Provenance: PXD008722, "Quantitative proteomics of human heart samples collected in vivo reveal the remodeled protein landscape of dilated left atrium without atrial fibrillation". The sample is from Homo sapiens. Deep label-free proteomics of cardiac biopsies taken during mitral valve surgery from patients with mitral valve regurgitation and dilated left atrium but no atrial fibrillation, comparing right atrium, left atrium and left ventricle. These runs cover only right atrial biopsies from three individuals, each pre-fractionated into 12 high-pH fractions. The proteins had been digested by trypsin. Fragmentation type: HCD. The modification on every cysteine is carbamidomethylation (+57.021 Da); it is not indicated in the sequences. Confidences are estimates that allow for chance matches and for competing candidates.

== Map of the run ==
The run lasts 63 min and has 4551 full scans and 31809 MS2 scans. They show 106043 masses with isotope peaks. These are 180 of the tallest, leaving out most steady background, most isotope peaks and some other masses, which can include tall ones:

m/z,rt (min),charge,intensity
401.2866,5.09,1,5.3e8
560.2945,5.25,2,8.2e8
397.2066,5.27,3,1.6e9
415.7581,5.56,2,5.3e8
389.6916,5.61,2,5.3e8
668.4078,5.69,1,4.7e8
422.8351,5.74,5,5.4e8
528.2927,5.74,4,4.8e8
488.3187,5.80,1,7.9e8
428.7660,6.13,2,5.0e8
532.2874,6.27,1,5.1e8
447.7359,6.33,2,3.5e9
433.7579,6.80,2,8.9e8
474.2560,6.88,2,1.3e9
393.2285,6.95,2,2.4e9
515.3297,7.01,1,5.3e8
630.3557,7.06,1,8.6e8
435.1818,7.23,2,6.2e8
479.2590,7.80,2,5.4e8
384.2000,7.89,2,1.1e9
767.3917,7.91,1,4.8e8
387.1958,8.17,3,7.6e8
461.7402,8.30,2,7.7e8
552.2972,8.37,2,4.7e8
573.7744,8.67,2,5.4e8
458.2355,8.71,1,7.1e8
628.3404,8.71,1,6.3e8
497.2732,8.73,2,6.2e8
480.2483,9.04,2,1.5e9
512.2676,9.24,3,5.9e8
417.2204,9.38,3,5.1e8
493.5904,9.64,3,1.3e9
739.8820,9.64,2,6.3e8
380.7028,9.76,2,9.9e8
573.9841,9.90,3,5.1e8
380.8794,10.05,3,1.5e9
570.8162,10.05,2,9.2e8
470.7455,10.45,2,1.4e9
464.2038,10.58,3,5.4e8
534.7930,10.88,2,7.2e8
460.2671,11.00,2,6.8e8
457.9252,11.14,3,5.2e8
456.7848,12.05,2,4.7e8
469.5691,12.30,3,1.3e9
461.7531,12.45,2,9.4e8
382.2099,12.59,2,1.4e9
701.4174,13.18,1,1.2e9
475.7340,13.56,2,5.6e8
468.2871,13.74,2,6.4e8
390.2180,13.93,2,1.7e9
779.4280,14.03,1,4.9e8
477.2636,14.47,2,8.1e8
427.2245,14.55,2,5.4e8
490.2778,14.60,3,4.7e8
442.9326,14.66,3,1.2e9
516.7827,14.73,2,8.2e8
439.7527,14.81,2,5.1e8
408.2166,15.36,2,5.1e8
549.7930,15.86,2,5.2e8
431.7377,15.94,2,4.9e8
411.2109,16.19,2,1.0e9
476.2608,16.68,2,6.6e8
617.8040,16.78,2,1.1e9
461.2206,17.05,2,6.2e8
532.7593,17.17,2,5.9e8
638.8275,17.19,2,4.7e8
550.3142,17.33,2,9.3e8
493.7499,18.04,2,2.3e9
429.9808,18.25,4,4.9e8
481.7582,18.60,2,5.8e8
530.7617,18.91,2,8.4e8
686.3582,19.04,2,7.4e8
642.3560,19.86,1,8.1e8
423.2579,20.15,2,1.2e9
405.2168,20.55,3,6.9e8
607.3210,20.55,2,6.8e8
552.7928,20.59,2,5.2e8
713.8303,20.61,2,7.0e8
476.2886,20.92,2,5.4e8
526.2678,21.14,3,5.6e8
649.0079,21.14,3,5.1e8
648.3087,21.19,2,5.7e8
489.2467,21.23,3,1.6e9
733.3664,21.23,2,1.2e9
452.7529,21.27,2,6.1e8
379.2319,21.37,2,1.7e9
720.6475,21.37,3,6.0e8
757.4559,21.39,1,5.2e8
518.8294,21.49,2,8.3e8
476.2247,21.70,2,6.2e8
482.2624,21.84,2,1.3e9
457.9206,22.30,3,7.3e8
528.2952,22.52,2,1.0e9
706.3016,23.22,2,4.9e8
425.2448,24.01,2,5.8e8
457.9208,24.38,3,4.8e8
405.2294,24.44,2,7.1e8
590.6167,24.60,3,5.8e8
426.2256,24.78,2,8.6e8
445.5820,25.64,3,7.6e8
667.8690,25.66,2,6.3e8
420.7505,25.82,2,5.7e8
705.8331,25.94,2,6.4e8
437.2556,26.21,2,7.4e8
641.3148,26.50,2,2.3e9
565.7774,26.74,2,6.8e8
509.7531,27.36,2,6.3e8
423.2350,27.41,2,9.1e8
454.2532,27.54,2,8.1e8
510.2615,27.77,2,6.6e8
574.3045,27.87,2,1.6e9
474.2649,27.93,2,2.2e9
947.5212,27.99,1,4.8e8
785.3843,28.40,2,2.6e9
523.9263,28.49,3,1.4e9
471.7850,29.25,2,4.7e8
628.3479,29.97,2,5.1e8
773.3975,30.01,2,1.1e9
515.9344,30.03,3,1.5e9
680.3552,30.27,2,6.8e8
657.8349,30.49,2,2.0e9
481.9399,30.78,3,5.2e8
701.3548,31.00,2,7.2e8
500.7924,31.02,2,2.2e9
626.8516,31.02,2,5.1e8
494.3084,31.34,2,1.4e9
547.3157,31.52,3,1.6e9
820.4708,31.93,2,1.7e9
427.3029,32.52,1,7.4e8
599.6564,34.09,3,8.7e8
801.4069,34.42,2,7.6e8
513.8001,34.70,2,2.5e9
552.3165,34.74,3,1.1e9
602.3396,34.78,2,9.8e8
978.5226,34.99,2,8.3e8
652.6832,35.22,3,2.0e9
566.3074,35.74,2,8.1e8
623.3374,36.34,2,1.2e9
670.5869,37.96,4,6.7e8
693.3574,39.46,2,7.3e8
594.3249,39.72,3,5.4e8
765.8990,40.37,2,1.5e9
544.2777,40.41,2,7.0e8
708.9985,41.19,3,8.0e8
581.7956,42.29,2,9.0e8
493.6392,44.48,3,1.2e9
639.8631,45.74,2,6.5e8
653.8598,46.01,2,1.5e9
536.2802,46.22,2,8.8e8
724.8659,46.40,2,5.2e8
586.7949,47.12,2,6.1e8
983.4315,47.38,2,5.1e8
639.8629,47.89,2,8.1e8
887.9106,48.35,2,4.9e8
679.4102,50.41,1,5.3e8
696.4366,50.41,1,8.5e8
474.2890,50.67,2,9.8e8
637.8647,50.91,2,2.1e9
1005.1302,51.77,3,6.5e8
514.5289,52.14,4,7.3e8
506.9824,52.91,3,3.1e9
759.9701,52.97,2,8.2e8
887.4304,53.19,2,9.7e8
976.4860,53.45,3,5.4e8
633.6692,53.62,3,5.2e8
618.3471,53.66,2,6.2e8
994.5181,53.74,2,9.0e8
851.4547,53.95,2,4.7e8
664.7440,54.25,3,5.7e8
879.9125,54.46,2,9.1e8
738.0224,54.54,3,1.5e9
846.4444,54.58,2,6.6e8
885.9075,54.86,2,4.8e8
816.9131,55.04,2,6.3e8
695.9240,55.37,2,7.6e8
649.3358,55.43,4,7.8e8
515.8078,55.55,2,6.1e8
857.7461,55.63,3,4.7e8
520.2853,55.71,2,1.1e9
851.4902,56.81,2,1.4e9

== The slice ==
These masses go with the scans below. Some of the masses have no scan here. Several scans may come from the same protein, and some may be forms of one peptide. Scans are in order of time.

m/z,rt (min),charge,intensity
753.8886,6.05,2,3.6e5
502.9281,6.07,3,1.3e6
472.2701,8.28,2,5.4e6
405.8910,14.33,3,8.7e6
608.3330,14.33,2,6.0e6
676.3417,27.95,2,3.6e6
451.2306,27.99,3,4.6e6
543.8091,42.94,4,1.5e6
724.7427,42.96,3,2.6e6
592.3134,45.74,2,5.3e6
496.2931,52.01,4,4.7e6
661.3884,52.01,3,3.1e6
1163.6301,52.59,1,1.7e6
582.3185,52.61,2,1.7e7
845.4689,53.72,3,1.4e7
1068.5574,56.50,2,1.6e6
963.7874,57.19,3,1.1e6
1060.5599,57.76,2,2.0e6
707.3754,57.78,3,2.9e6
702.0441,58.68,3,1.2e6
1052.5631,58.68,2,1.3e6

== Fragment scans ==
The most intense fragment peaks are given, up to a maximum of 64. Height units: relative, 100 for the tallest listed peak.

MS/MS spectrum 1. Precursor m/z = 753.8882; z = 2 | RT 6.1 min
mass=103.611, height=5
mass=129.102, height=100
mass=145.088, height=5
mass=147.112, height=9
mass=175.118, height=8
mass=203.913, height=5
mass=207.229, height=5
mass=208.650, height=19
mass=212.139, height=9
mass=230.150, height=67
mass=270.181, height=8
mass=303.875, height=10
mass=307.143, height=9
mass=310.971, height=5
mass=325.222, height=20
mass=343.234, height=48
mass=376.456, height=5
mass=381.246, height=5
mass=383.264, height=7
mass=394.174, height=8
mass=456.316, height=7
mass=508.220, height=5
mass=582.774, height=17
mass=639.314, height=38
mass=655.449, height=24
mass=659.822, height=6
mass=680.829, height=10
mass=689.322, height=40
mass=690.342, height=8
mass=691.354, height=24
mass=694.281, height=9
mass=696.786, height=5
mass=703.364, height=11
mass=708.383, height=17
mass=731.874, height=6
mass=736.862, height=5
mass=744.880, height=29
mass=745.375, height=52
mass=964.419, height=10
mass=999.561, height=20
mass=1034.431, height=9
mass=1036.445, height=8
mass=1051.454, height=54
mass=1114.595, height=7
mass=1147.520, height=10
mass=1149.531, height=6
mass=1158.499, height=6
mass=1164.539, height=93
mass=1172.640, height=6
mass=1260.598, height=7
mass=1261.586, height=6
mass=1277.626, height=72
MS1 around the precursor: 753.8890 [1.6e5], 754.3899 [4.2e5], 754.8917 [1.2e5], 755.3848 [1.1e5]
Proposed sequence: TKIISNRGENSCK [confident, 99%]
From: Epidermal growth factor receptor (EGFR, P00533)
Ion assignments: 147.11 y1; 307.14 y2; 394.17 y3; 508.22 y4; 694.28 y6; 964.42 y8; 1051.45 y9; 1164.54 y10; 582.77 y10²⁺; 1277.63 y11; 639.31 y11²⁺; 703.36 y12²⁺; 230.15 b2; 343.23 b3; 456.32 b4; 999.56 b9; 680.83 b12²⁺; 129.10 y1-H2O; 1034.43 y9-NH3; 1147.52 y10-NH3; 1260.60 y11-NH3; 212.14 b2-H2O; 325.22 b3-H2O; 744.88 precursor-H2O²⁺; 745.38 precursor-NH3²⁺

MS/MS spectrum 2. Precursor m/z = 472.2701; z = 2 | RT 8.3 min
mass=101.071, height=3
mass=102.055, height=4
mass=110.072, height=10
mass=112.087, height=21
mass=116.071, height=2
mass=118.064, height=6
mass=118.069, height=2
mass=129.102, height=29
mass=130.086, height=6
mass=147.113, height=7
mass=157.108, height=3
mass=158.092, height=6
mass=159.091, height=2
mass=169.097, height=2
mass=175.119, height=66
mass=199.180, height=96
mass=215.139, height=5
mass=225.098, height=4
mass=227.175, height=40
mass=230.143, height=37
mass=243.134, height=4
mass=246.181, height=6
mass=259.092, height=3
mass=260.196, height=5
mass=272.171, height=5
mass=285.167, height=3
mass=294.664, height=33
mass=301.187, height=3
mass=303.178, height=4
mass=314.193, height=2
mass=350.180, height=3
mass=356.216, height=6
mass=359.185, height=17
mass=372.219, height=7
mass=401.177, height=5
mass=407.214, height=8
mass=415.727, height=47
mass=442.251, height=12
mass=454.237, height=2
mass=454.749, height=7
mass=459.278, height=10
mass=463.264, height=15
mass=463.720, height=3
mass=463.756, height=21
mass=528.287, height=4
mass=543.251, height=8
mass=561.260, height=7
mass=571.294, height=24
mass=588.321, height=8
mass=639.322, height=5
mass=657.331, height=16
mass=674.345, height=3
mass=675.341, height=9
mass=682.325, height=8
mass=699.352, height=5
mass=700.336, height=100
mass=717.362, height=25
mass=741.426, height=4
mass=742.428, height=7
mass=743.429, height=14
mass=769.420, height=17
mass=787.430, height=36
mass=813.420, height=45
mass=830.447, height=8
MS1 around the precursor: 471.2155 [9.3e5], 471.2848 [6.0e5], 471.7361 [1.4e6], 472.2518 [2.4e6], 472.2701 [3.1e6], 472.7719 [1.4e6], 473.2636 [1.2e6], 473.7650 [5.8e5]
Proposed sequence: LLEEQRR [confident, 98%]
From: Cullin-1 (CUL1, Q13616) (or a close relative)
Ion assignments: 175.12 y1; 459.28 y3; 588.32 y4; 294.66 y4²⁺; 717.36 y5; 359.19 y5²⁺; 830.45 y6; 415.73 y6²⁺; 227.18 b2; 356.22 b3; 769.42 b6; 157.11 y1-H2O; 158.09 y1-NH3; 314.19 y2-NH3; 442.25 y3-NH3; 571.29 y4-NH3; 699.35 y5-H2O; 700.34 y5-NH3; 350.18 y5-H2O²⁺; 813.42 y6-NH3; 407.21 y6-NH3²⁺; 199.18 a2; 741.43 a6; 463.26 precursor-H2O²⁺; 463.76 precursor-NH3²⁺; 215.14 internal-LE-CO; 243.13 internal-LE; 259.09 internal-EE; 285.17 internal-QR; 543.25 internal-EEQR; 101.07 imm Q; 102.06 imm E; 112.09 imm R-NH3

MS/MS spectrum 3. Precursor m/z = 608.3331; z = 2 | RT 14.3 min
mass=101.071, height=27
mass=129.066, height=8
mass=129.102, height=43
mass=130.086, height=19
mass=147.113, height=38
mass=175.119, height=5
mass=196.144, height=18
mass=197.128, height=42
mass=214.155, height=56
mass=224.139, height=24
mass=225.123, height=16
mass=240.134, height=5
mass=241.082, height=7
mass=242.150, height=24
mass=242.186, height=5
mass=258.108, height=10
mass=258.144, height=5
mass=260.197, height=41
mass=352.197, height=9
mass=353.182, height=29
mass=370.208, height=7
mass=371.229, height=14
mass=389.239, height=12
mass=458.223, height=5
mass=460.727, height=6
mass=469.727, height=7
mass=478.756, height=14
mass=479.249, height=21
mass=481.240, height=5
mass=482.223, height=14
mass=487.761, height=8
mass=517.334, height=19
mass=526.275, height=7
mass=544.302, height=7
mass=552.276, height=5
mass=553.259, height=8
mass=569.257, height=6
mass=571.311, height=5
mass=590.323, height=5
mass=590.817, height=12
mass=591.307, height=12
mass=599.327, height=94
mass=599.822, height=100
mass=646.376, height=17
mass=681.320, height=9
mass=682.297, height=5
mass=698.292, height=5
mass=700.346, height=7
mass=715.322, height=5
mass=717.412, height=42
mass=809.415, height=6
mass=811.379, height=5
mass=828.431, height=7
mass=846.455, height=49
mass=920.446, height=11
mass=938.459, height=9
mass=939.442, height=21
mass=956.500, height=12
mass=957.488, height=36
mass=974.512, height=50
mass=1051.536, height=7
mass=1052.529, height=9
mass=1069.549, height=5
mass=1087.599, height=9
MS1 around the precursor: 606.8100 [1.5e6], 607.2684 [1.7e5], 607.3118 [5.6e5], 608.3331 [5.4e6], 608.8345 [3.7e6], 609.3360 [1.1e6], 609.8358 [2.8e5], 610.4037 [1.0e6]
Proposed sequence: QLQEAEKELK [confident, 99%]
From: Laminin subunit gamma-1 (LAMC1, P11047)
Ion assignments: 147.11 y1; 260.20 y2; 389.24 y3; 517.33 y4; 646.38 y5; 717.41 y6; 846.46 y7; 974.51 y8; 487.76 y8²⁺; 1087.60 y9; 544.30 y9²⁺; 242.15 b2; 370.21 b3; 1069.55 b9; 129.10 y1-H2O; 130.09 y1-NH3; 242.19 y2-H2O; 371.23 y3-H2O; 956.50 y8-H2O; 957.49 y8-NH3; 478.76 y8-H2O²⁺; 479.25 y8-NH3²⁺; 224.14 b2-H2O; 225.12 b2-NH3; 352.20 b3-H2O; 353.18 b3-NH3; 481.24 b4-H2O; 482.22 b4-NH3; 552.28 b5-H2O; 553.26 b5-NH3; 681.32 b6-H2O; 682.30 b6-NH3; 809.42 b7-H2O; 938.46 b8-H2O; 939.44 b8-NH3; 469.73 b8-H2O²⁺; 1051.54 b9-H2O; 1052.53 b9-NH3; 526.28 b9-H2O²⁺; 101.07 a1; 214.16 a2; 599.33 precursor-H2O²⁺; 599.82 precursor-NH3²⁺; 240.13 internal-EK-H2O; 258.11 internal-QE; 258.14 internal-EK; 458.22 internal-EAEK

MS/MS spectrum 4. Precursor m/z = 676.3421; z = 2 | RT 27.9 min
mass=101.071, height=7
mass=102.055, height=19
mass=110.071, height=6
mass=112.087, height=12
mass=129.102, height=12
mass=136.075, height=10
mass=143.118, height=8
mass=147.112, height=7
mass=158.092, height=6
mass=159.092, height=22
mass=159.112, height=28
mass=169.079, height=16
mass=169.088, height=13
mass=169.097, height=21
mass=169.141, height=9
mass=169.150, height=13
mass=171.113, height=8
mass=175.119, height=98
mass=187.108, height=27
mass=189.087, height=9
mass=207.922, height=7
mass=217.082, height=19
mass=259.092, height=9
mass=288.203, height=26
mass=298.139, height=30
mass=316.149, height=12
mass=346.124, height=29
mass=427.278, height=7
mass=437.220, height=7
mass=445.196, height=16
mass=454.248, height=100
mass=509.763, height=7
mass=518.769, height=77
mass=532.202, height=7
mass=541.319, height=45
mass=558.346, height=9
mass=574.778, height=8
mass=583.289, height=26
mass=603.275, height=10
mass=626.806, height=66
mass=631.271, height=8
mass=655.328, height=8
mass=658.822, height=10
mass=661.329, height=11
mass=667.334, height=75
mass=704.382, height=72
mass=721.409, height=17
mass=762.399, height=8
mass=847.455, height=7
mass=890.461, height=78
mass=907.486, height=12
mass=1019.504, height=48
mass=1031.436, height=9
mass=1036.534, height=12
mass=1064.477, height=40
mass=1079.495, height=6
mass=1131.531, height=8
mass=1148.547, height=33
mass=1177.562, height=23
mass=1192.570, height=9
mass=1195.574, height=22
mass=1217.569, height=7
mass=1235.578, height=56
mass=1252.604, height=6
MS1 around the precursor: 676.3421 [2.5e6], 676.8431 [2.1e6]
Proposed sequence: VSEEWYNRLR [confident, 99%]
From: Collagen alpha-1(XIV) chain (COL14A1, Q05707)
Ion assignments: 175.12 y1; 288.20 y2; 558.35 y4; 721.41 y5; 907.49 y6; 454.25 y6²⁺; 1036.53 y7; 518.77 y7²⁺; 583.29 y8²⁺; 1252.60 y9; 626.81 y9²⁺; 187.11 b2; 316.15 b3; 445.20 b4; 631.27 b5; 1064.48 b8; 1177.56 b9; 158.09 y1-NH3; 427.28 y3-NH3; 541.32 y4-NH3; 704.38 y5-NH3; 890.46 y6-NH3; 1019.50 y7-NH3; 509.76 y7-H2O²⁺; 1148.55 y8-NH3; 574.78 y8-NH3²⁺; 1235.58 y9-NH3; 169.10 b2-H2O; 298.14 b3-H2O; 159.11 a2; 603.28 a5; 667.33 precursor-H2O²⁺; 189.09 internal-SE-CO; 217.08 internal-SE; 259.09 internal-EE; 346.12 internal-SEE; 532.20 internal-SEEW; 102.06 imm E; 112.09 imm R-NH3; 136.08 imm Y; 159.09 imm W

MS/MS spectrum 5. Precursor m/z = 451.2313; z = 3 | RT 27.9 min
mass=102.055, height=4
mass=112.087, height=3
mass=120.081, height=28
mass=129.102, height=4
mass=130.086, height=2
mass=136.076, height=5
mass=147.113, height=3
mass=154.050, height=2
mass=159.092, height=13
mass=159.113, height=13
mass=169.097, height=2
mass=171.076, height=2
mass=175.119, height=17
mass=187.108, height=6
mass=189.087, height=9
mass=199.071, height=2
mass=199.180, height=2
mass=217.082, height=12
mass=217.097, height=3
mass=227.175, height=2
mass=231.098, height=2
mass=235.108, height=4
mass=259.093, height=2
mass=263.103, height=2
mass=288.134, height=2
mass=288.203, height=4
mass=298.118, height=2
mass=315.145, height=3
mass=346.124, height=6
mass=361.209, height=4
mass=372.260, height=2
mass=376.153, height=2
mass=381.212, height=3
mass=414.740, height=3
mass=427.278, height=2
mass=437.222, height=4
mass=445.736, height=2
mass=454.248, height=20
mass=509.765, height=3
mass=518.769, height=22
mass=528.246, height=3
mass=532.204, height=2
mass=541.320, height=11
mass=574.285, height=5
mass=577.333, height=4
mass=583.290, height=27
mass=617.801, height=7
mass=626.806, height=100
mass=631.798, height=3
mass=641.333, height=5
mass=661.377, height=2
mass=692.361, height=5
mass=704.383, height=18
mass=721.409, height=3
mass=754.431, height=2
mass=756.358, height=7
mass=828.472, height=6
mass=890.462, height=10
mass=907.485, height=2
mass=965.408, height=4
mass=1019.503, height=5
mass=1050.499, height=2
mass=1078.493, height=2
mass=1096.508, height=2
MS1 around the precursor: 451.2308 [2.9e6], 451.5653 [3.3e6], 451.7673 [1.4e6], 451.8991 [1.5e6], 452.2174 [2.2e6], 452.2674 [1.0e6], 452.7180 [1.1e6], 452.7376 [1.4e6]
The same neutral mass as scan 4, at another charge and at about the same time. Shared peaks include that scan's y1, y2, y5, y6, y6²⁺, y7²⁺, y8²⁺ and y9²⁺.
Proposed sequence: VSEEWYNRLR [confident, 99%]
From: Collagen alpha-1(XIV) chain (COL14A1, Q05707)
Ion assignments: 175.12 y1; 288.20 y2; 721.41 y5; 361.21 y5²⁺; 907.49 y6; 454.25 y6²⁺; 518.77 y7²⁺; 583.29 y8²⁺; 626.81 y9²⁺; 187.11 b2; 427.28 y3-NH3; 541.32 y4-NH3; 704.38 y5-NH3; 890.46 y6-NH3; 445.74 y6-NH3²⁺; 1019.50 y7-NH3; 509.77 y7-H2O²⁺; 574.29 y8-H2O²⁺; 617.80 y9-H2O²⁺; 169.10 b2-H2O; 159.11 a2; 189.09 internal-SE-CO; 199.07 internal-SE-H2O; 217.08 internal-SE; 231.10 internal-EE-CO; 259.09 internal-EE; 346.12 internal-SEE; 532.20 internal-SEEW; 102.06 imm E; 112.09 imm R-NH3; 136.08 imm Y; 159.09 imm W

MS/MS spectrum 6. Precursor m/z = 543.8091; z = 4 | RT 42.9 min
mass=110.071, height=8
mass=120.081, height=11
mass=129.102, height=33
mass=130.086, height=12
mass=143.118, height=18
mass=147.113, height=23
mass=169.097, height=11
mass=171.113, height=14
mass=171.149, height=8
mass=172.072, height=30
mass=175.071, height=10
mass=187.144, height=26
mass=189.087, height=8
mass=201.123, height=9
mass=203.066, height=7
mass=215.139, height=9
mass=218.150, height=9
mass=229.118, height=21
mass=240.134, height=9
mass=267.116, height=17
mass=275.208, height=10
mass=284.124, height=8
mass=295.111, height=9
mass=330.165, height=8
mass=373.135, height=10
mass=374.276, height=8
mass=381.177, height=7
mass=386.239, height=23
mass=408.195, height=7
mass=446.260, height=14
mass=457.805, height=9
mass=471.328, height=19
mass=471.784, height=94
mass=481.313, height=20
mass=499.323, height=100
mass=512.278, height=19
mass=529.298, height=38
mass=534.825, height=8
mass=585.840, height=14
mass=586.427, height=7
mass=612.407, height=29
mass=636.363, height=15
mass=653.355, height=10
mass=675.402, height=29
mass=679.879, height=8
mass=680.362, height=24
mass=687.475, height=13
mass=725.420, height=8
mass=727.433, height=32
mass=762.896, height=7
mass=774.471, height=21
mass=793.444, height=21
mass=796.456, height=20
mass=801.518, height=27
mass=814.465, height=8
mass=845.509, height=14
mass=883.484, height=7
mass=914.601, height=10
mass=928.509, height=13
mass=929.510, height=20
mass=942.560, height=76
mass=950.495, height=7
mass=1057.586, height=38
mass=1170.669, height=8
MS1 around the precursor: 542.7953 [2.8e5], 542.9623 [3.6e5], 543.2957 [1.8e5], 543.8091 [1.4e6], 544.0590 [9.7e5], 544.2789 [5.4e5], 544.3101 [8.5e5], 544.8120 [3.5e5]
Proposed sequence: KGSLLIDSSTIDPAVSKELAK [confident, 99%]
From: 3-hydroxyisobutyrate dehydrogenase, mitochondrial (HIBADH, P31937)
Ion assignments: 147.11 y1; 218.15 y2; 675.40 y6; 774.47 y7; 845.51 y8; 942.56 y9; 471.78 y9²⁺; 1057.59 y10; 529.30 y10²⁺; 1170.67 y11; 585.84 y11²⁺; 636.36 y12²⁺; 679.88 y13²⁺; 386.24 b4; 499.32 b5; 612.41 b6; 727.43 b7; 814.47 b8; 129.10 y1-H2O; 130.09 y1-NH3; 201.12 y2-NH3; 169.10 b2-NH3; 481.31 b5-H2O; 796.46 b8-H2O; 883.48 b9-H2O; 471.33 a5; 143.12 internal-AV-CO; 171.11 internal-AV; 175.07 internal-SS; 187.14 internal-TI-CO; 189.09 internal-ST; 203.07 internal-DS; 215.14 internal-TI; 229.12 internal-ID; 284.12 internal-DPA; 330.17 internal-TID
Likely also present: M[+15.9949]FLSFPTTK (2+, m/z 544.28): 295.11 b2; 408.20 b3; 446.26 y4; 680.36 y6; 793.44 y7

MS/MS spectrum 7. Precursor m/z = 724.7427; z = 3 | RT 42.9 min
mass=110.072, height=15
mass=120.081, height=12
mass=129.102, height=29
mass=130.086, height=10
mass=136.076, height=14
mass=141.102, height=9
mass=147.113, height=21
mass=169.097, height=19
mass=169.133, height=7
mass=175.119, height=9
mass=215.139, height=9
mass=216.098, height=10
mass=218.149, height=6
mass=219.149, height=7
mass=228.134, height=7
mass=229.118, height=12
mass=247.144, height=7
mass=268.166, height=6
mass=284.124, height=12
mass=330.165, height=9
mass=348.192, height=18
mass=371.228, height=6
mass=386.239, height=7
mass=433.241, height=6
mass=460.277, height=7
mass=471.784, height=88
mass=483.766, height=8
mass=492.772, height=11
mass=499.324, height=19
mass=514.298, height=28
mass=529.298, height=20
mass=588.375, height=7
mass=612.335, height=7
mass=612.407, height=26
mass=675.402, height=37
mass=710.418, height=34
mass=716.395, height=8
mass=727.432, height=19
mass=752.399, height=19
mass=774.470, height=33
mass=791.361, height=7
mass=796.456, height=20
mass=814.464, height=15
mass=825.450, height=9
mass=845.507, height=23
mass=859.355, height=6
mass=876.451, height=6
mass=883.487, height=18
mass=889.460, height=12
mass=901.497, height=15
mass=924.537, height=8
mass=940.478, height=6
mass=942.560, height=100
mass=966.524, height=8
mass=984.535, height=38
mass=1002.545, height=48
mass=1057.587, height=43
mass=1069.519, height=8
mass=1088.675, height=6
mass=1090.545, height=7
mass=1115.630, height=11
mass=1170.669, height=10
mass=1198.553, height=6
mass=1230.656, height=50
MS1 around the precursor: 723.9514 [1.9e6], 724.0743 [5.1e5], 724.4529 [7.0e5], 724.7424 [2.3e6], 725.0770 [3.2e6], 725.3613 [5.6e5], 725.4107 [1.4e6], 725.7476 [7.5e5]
Same neutral mass as scan 6, in a different charge state and at about the same time. The peaks in common include scan 6's y6, y7, y8, y9, y9²⁺, y10, y10²⁺ and y11.
Proposed sequence: KGSLLIDSSTIDPAVSKELAK [confident, 99%]
From: 3-hydroxyisobutyrate dehydrogenase, mitochondrial (HIBADH, P31937)
Ion assignments: 147.11 y1; 218.15 y2; 460.28 y4; 588.38 y5; 675.40 y6; 774.47 y7; 845.51 y8; 942.56 y9; 471.78 y9²⁺; 1057.59 y10; 529.30 y10²⁺; 1170.67 y11; 386.24 b4; 499.32 b5; 612.41 b6; 727.43 b7; 814.46 b8; 901.50 b9; 1002.55 b10; 1115.63 b11; 1230.66 b12; 129.10 y1-H2O; 130.09 y1-NH3; 169.10 b2-NH3; 796.46 b8-H2O; 883.49 b9-H2O; 984.54 b10-H2O; 492.77 b10-H2O²⁺; 215.14 internal-TI; 229.12 internal-ID; 268.17 internal-PAV; 284.12 internal-DPA; 330.17 internal-TID; 371.23 internal-KEL; 612.34 internal-PAVSKE

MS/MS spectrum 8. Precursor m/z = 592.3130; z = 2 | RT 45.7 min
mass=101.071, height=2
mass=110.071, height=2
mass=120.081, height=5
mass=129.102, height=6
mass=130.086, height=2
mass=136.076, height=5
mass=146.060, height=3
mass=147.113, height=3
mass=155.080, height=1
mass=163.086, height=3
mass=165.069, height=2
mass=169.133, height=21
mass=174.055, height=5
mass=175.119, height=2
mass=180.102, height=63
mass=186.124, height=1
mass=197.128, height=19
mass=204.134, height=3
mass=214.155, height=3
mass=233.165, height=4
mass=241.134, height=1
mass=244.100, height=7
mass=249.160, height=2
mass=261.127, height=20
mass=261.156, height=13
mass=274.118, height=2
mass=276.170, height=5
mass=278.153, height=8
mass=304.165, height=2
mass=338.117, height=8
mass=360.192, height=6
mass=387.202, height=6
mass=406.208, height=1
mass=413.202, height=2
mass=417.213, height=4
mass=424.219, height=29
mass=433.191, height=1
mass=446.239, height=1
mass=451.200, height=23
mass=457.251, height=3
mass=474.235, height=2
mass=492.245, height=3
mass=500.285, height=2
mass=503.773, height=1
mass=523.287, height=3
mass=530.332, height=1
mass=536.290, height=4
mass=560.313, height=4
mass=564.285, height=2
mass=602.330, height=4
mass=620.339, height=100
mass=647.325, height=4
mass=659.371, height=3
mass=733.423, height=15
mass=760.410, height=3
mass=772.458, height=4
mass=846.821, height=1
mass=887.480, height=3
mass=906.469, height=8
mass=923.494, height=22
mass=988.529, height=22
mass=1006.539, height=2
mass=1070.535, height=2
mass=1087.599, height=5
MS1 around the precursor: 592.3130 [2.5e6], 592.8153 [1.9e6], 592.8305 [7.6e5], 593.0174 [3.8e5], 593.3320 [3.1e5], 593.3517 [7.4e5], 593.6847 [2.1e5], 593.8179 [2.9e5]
Proposed sequence: LM[+15.9949]W[+3.9949]IPVYGGK [fairly confident, 90%]
From: Collagen alpha-1(XIV) chain (COL14A1, Q05707)
Ion assignments: 147.11 y1; 204.13 y2; 261.16 y3; 424.22 y4; 523.29 y5; 620.34 y6; 733.42 y7; 923.49 y8; 1070.54 y9; 261.13 b2; 451.20 b3; 564.29 b4; 760.41 b6; 129.10 y1-H2O; 130.09 y1-NH3; 186.12 y2-H2O; 406.21 y4-H2O; 906.47 y8-NH3; 1006.54 y9-CH4SO; 197.13 b2-CH4SO; 387.20 b3-CH4SO; 433.19 b3-H2O; 500.29 b4-CH4SO; 536.29 a4; 560.31 precursor-CH4SO²⁺; 276.17 internal-W[+3.9949]I-CO; 304.17 internal-W[+3.9949]I; 338.12 internal-M[+15.9949]W[+3.9949]; 360.19 internal-PVY; 417.21 internal-PVYG; 474.24 internal-PVYGG; 136.08 imm Y

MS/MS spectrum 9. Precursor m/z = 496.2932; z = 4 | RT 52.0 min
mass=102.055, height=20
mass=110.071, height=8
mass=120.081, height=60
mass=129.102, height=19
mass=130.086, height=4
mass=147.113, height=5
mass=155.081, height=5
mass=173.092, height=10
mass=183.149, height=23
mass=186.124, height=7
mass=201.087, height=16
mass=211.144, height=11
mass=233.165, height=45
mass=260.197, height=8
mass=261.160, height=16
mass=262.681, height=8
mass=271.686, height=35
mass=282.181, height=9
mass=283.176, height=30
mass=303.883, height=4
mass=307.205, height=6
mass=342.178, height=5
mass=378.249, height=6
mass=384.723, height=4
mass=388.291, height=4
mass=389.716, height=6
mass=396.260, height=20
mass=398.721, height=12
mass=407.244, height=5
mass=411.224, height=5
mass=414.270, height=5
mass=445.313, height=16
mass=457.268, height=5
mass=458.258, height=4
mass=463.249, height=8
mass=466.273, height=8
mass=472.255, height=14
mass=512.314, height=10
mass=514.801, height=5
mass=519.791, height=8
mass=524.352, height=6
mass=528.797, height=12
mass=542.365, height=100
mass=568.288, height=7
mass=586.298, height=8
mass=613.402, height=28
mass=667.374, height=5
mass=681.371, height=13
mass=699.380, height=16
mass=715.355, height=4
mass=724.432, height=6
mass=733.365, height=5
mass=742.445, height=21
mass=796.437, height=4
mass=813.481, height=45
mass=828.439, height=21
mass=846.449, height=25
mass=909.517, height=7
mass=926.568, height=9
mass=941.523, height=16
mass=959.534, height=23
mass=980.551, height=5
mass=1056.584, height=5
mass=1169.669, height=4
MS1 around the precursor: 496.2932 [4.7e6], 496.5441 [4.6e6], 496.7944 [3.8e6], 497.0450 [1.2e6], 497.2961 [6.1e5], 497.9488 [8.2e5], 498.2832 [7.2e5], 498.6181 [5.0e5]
Proposed sequence: LFLFHTSLPIAEAPGKLK [confident, 99%]
From: Protein transport protein Sec24C (SEC24C, P53992)
Ion assignments: 147.11 y1; 260.20 y2; 388.29 y3; 445.31 y4; 542.37 y5; 271.69 y5²⁺; 613.40 y6; 307.21 y6²⁺; 742.45 y7; 813.48 y8; 407.24 y8²⁺; 926.57 y9; 512.31 y10²⁺; 261.16 b2; 846.45 b7; 959.53 b8; 1056.58 b9; 528.80 b9²⁺; 1169.67 b10; 129.10 y1-H2O; 130.09 y1-NH3; 724.43 y7-H2O; 828.44 b7-H2O; 941.52 b8-H2O; 519.79 b9-H2O²⁺; 909.52 b17-H2O²⁺; 233.17 a2; 155.08 internal-PG; 173.09 internal-AE-CO; 183.15 internal-LP-CO; 186.12 internal-GK; 201.09 internal-AE; 211.14 internal-LP; 282.18 internal-PIA; 283.18 internal-PGK; 396.26 internal-PGKL; 411.22 internal-PIAE; 102.06 imm E; 110.07 imm H; 120.08 imm F

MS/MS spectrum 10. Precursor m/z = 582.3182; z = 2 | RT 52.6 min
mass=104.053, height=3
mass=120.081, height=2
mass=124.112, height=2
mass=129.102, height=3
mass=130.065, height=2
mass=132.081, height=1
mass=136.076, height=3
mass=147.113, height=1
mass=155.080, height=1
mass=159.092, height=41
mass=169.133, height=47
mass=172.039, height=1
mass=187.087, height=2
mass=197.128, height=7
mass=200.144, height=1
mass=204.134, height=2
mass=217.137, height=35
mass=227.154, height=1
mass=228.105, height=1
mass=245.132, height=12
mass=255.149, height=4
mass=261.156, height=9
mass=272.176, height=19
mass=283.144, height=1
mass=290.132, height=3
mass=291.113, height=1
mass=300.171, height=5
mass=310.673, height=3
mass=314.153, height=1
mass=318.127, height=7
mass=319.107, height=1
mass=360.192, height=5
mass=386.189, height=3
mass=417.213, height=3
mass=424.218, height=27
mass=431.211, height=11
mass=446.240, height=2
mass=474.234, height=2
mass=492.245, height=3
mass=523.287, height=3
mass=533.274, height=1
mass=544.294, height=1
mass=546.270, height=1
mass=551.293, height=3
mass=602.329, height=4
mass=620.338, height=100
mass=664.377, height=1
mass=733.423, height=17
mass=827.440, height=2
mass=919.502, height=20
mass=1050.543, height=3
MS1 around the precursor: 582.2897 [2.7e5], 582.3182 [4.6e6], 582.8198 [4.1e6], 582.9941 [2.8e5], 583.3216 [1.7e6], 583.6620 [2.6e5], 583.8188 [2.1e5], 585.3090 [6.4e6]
Against scan 8, the neutral mass is about 19.99 Da lighter. Shared peaks include that scan's y1, y2, y3, y4, y5, y6 and y7. Shifted by that mass: that scan's b3 to 431.21, b4 to 544.29, y9 to 1050.54.
Proposed sequence: LMWIPVYGGK [confident, 99%]
From: Collagen alpha-1(XIV) chain (COL14A1, Q05707)
Ion assignments: 147.11 y1; 204.13 y2; 261.16 y3; 424.22 y4; 523.29 y5; 620.34 y6; 310.67 y6²⁺; 733.42 y7; 919.50 y8; 1050.54 y9; 245.13 b2; 431.21 b3; 544.29 b4; 129.10 y1-H2O; 217.14 a2; 169.13 internal-PV-CO; 197.13 internal-PV; 272.18 internal-WI-CO; 290.13 internal-MW-CO; 300.17 internal-WI; 318.13 internal-MW; 360.19 internal-PVY; 417.21 internal-PVYG; 474.23 internal-PVYGG; 104.05 imm M; 136.08 imm Y; 159.09 imm W

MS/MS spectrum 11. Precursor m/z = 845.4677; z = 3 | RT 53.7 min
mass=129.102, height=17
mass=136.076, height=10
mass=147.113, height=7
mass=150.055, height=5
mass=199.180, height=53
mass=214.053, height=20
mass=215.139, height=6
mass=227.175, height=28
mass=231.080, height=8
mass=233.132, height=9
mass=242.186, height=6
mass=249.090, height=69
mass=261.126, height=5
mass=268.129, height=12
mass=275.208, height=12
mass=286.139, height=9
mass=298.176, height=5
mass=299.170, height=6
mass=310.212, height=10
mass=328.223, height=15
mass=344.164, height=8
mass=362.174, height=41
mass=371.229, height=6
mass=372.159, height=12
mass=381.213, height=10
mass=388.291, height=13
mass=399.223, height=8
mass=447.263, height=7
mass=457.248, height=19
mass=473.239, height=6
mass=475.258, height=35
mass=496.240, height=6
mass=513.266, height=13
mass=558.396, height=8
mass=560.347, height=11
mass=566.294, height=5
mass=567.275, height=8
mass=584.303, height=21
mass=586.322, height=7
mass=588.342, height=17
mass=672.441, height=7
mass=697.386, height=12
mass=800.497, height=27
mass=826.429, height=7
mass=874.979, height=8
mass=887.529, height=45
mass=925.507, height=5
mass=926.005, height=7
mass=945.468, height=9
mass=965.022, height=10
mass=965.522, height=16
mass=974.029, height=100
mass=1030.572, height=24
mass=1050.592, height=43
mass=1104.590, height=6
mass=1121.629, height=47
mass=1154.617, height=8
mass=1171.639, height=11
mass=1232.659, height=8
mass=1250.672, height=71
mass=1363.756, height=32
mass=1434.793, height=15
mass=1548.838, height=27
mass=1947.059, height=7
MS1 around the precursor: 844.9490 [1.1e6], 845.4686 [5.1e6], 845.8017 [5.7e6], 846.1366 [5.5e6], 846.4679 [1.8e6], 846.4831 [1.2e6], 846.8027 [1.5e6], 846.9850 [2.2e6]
Proposed sequence: IITM[+15.9949]LPTSINAIEAYSGANGILKK [confident, 99%]
From: 3-hydroxyisobutyrate dehydrogenase, mitochondrial (HIBADH, P31937)
Ion assignments: 147.11 y1; 275.21 y2; 388.29 y3; 558.40 y5; 672.44 y6; 800.50 y8; 887.53 y9; 1050.59 y10; 1121.63 y11; 1250.67 y12; 1363.76 y13; 1434.79 y14; 1548.84 y15; 874.98 y17²⁺; 925.51 y18²⁺; 1947.06 y19; 974.03 y19²⁺; 1030.57 y20²⁺; 1154.62 y22²⁺; 227.18 b2; 328.22 b3; 475.26 b4; 588.34 b5; 1171.64 b11; 129.10 y1-H2O; 1232.66 y12-H2O; 965.02 y19-H2O²⁺; 965.52 y19-NH3²⁺; 310.21 b3-H2O; 457.25 b4-H2O; 199.18 a2; 447.26 a4; 560.35 a5; 215.14 internal-IT; 231.08 internal-TM[+15.9949]-H2O; 233.13 internal-M[+15.9949]L-CO; 242.19 internal-LK; 249.09 internal-TM[+15.9949]; 261.13 internal-M[+15.9949]L; 268.13 internal-PTS-H2O; 286.14 internal-PTS; 299.17 internal-INA; 344.16 internal-ITM[+15.9949]-H2O; 362.17 internal-ITM[+15.9949]; 399.22 internal-LPTS; 513.27 internal-PTSIN; 584.30 internal-PTSINA; 136.08 imm Y; 926.01 y18²⁺ isotope

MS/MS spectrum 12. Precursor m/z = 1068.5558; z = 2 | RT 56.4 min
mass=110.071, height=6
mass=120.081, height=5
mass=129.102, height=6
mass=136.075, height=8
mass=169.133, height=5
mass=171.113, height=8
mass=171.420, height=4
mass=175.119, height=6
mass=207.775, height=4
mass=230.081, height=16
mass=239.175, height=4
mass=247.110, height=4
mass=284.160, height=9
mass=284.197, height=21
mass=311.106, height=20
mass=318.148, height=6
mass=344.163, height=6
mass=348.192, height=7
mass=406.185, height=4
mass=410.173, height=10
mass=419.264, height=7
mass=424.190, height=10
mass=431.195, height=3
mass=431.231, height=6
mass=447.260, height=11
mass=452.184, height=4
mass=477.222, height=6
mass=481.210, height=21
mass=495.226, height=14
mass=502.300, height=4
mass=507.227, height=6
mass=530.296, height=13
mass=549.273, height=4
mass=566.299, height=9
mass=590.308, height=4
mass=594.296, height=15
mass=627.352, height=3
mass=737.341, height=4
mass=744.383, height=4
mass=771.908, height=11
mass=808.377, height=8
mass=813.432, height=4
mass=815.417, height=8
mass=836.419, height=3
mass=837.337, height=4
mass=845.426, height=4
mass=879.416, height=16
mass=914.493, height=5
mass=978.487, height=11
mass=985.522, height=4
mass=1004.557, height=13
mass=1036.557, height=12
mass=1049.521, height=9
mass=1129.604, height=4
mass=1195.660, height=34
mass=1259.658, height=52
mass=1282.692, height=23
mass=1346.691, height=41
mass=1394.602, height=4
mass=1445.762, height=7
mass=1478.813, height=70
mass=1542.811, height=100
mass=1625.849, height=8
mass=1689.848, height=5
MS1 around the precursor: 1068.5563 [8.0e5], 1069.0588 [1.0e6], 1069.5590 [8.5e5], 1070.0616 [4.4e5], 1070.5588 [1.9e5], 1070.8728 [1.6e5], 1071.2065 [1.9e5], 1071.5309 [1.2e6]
Proposed sequence: VAIYM[+15.9949]PVSPLAVAAM[+15.9949]LACAR [confident, 99%]
From: Acetyl-coenzyme A synthetase 2-like, mitochondrial (ACSS1, Q9NUB1)
Ion assignments: 175.12 y1; 406.19 y3; 477.22 y4; 590.31 y5; 737.34 y6; 808.38 y7; 879.42 y8; 978.49 y9; 1049.52 y10; 1259.66 y12; 1346.69 y13; 1445.76 y14; 1542.81 y15; 771.91 y15²⁺; 1689.85 y16; 845.43 y16²⁺; 171.11 b2; 284.20 b3; 447.26 b4; 594.30 b5; 744.38 y7-CH4SO; 815.42 y8-CH4SO; 985.52 y10-CH4SO; 1195.66 y12-CH4SO; 1282.69 y13-CH4SO; 1478.81 y15-CH4SO; 1625.85 y16-CH4SO; 813.43 y16-CH4SO²⁺; 836.42 y16-H2O²⁺; 530.30 b5-CH4SO; 627.35 b6-CH4SO; 419.26 a4; 566.30 a5; 1036.56 precursor-CH4SO²⁺; 284.16 internal-PVS; 311.11 internal-YM[+15.9949]; 344.16 internal-M[+15.9949]PV; 348.19 internal-AIY; 424.19 internal-IYM[+15.9949]; 431.20 internal-M[+15.9949]PVS; 495.23 internal-AIYM[+15.9949]; 507.23 internal-YM[+15.9949]PV; 136.08 imm Y

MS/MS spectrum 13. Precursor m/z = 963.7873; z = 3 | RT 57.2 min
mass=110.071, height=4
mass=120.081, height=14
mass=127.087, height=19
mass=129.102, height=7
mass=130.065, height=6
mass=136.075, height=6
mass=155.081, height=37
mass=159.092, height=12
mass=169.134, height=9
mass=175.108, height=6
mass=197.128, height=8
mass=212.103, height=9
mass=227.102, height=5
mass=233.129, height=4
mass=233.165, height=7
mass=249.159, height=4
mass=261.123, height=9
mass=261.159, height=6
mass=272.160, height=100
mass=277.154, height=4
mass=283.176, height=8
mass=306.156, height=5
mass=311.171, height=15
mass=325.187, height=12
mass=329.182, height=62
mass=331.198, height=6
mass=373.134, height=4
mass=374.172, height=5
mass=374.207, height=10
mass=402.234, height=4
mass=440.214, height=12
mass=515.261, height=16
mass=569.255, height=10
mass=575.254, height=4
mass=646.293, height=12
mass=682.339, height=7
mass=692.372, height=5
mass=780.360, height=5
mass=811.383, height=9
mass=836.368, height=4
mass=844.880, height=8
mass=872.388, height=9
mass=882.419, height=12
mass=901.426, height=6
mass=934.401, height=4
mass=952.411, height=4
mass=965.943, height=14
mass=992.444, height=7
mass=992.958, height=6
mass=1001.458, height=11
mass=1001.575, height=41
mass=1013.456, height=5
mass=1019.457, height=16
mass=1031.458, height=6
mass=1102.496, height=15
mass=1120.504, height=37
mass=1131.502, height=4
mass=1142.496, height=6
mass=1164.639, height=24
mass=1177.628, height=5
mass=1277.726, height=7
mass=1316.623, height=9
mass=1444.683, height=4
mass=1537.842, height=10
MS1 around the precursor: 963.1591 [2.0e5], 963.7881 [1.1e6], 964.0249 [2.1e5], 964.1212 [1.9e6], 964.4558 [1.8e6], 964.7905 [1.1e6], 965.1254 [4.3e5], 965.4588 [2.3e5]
Proposed sequence: APHPDQPEFTPVQDELEAMELWGPGV [confident, 99%]
From: Collagen alpha-1(XIV) chain (COL14A1, Q05707)
Ion assignments: 175.11 y2; 272.16 y3; 329.18 y4; 515.26 y5; 306.16 b3; 646.29 b6; 872.39 b8; 1019.46 b9; 1120.50 b10; 1316.62 b12; 1444.68 b13; 780.36 b14²⁺; 844.88 b15²⁺; 901.43 b16²⁺; 965.94 b17²⁺; 1001.46 b18²⁺; 1131.50 b20²⁺; 311.17 y4-H2O; 1102.50 b10-H2O; 836.37 b15-NH3²⁺; 992.96 b18-NH3²⁺; 127.09 internal-GP-CO; 155.08 internal-GP; 169.13 internal-PV-CO; 197.13 internal-PV; 212.10 internal-GPG; 227.10 internal-PE; 325.19 internal-PVQ; 373.13 internal-QDE; 374.17 internal-PEF; 440.21 internal-PVQD; 569.26 internal-PVQDE; 575.25 internal-PHPDQ; 682.34 internal-PVQDEL; 110.07 imm H; 120.08 imm F; 159.09 imm W

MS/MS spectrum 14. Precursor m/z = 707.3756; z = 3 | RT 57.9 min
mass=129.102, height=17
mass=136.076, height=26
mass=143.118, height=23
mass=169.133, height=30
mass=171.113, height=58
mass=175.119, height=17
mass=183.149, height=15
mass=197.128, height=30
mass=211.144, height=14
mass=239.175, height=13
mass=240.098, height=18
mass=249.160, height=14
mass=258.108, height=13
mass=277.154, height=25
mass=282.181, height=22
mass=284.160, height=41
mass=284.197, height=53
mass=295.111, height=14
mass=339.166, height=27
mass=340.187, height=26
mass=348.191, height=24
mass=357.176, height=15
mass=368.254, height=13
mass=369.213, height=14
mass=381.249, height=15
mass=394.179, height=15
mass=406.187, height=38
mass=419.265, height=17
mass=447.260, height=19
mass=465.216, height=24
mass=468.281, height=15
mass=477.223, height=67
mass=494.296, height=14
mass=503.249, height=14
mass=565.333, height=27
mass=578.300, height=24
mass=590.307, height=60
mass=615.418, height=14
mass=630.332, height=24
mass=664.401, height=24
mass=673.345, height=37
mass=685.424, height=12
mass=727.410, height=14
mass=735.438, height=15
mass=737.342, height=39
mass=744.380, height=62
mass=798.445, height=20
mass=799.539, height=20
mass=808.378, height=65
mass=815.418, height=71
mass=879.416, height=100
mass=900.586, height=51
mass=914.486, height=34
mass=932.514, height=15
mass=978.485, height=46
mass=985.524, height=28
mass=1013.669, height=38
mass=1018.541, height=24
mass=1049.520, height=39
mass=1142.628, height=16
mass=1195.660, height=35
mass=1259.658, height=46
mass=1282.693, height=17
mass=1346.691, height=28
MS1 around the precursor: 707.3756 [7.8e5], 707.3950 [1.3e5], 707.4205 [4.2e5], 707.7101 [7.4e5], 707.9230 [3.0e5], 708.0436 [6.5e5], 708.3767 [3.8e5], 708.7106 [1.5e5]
Relative to scan 12, the neutral mass is about 15.99 Da lighter. Recurring here: that scan's y5, y6, y7, y8, y9, y10, y12 and y13. Moved by the same mass: that scan's b5 to 578.30.
Proposed sequence: VAIYMPVSPLAVAAM[+15.9949]LACAR [confident, 99%]
From: Acetyl-coenzyme A synthetase 2-like, mitochondrial (ACSS1, Q9NUB1)
Ion assignments: 175.12 y1; 406.19 y3; 477.22 y4; 590.31 y5; 737.34 y6; 808.38 y7; 879.42 y8; 978.49 y9; 1049.52 y10; 1259.66 y12; 630.33 y12²⁺; 1346.69 y13; 171.11 b2; 284.20 b3; 447.26 b4; 578.30 b5; 1142.63 b11; 673.35 y6-CH4SO; 744.38 y7-CH4SO; 815.42 y8-CH4SO; 914.49 y9-CH4SO; 985.52 y10-CH4SO; 1195.66 y12-CH4SO; 1282.69 y13-CH4SO; 143.12 a2; 419.27 a4; 169.13 internal-PV-CO; 183.15 internal-PL-CO; 197.13 internal-PV; 211.14 internal-PL; 249.16 internal-IY-CO; 277.15 internal-IY; 282.18 internal-PLA; 284.16 internal-PVS; 295.11 internal-YM; 348.19 internal-AIY; 369.21 internal-SPLA; 381.25 internal-PLAV; 494.30 internal-PVSPL; 565.33 internal-PVSPLA; 136.08 imm Y

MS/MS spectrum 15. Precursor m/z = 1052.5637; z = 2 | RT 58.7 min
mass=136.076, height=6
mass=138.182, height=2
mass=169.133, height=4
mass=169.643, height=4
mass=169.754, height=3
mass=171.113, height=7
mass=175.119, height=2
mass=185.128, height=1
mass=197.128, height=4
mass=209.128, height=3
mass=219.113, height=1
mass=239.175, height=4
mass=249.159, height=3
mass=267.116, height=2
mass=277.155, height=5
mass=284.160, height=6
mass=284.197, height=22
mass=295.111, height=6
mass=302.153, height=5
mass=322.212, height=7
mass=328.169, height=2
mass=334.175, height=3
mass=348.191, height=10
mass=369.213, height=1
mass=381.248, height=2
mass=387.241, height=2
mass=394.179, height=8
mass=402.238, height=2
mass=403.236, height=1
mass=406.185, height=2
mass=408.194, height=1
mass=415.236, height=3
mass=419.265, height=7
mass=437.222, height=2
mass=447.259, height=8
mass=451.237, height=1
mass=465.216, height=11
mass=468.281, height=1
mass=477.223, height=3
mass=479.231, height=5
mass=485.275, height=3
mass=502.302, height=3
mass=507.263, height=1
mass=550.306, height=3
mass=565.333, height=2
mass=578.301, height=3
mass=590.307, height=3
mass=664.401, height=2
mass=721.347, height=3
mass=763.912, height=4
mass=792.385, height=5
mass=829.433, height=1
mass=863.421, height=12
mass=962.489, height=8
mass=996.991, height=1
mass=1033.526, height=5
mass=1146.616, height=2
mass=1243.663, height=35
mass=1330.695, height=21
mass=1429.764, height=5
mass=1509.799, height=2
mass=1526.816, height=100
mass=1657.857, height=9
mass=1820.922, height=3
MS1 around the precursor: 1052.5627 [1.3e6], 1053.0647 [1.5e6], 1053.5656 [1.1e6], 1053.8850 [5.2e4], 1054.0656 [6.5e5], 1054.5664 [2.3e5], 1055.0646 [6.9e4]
Compared with scan 14, this peptide measures about 15.99 Da lighter. Shared peaks include scan 14's b2, b3, b4, b5, y1, y3, y4 and y5. Shifted by that mass: scan 14's y6 to 721.35, y7 to 792.39, y8 to 863.42, y9 to 962.49, y10 to 1033.53.
Proposed sequence: VAIYMPVSPLAVAAMLACAR [confident, 99%]
From: Acetyl-coenzyme A synthetase 2-like, mitochondrial (ACSS1, Q9NUB1)
Ion assignments: 175.12 y1; 406.19 y3; 477.22 y4; 590.31 y5; 721.35 y6; 792.39 y7; 863.42 y8; 962.49 y9; 1033.53 y10; 1146.62 y11; 1243.66 y12; 1330.70 y13; 1429.76 y14; 1526.82 y15; 763.91 y15²⁺; 1657.86 y16; 829.43 y16²⁺; 1820.92 y17; 171.11 b2; 284.20 b3; 447.26 b4; 578.30 b5; 1509.80 y15-NH3; 419.27 a4; 550.31 a5; 169.13 internal-PV-CO; 185.13 internal-AI; 197.13 internal-PV; 249.16 internal-IY-CO; 267.12 internal-YM-CO; 277.16 internal-IY; 284.16 internal-PVS; 295.11 internal-YM; 328.17 internal-MPV; 348.19 internal-AIY; 369.21 internal-SPLA; 381.25 internal-PLAV; 408.19 internal-IYM; 479.23 internal-AIYM; 565.33 internal-PVSPLA; 136.08 imm Y

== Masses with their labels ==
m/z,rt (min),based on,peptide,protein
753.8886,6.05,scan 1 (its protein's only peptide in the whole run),TKIISNRGENSCK,EGFR (rests on one peptide)
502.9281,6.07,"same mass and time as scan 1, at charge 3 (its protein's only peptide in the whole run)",TKIISNRGENSCK,EGFR (rests on one peptide)
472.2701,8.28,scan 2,LLEEQRR,CUL1 (or a close relative)
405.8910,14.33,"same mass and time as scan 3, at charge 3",QLQEAEKELK,LAMC1
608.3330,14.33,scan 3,QLQEAEKELK,LAMC1
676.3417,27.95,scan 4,VSEEWYNRLR,COL14A1
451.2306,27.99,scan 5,VSEEWYNRLR,COL14A1
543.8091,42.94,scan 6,KGSLLIDSSTIDPAVSKELAK,HIBADH
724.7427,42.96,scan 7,KGSLLIDSSTIDPAVSKELAK,HIBADH
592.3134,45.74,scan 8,LM[+15.9949]W[+3.9949]IPVYGGK,COL14A1
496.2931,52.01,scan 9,LFLFHTSLPIAEAPGKLK,SEC24C
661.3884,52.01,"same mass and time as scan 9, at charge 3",LFLFHTSLPIAEAPGKLK,SEC24C
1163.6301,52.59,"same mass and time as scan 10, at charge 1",LMWIPVYGGK,COL14A1
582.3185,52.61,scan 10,LMWIPVYGGK,COL14A1
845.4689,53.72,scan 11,IITM[+15.9949]LPTSINAIEAYSGANGILKK,HIBADH
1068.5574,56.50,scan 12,VAIYM[+15.9949]PVSPLAVAAM[+15.9949]LACAR,ACSS1
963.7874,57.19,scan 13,APHPDQPEFTPVQDELEAMELWGPGV,COL14A1
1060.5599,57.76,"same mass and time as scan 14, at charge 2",VAIYMPVSPLAVAAM[+15.9949]LACAR,ACSS1
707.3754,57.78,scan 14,VAIYMPVSPLAVAAM[+15.9949]LACAR,ACSS1
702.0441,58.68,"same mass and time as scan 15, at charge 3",VAIYMPVSPLAVAAMLACAR,ACSS1
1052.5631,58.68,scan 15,VAIYMPVSPLAVAAMLACAR,ACSS1

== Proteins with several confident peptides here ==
- Scans 4, 5, 8, 10 and 13: 3 peptides of Collagen alpha-1(XIV) chain (COL14A1, Q05707). These scans cover residues 656-665, 837-846 and 1771-1796 of its 1796 residues.
- Scans 6, 7 and 11: 2 peptides of 3-hydroxyisobutyrate dehydrogenase, mitochondrial (HIBADH, P31937). These scans cover residues 99-122 and 125-145 of its 336 residues.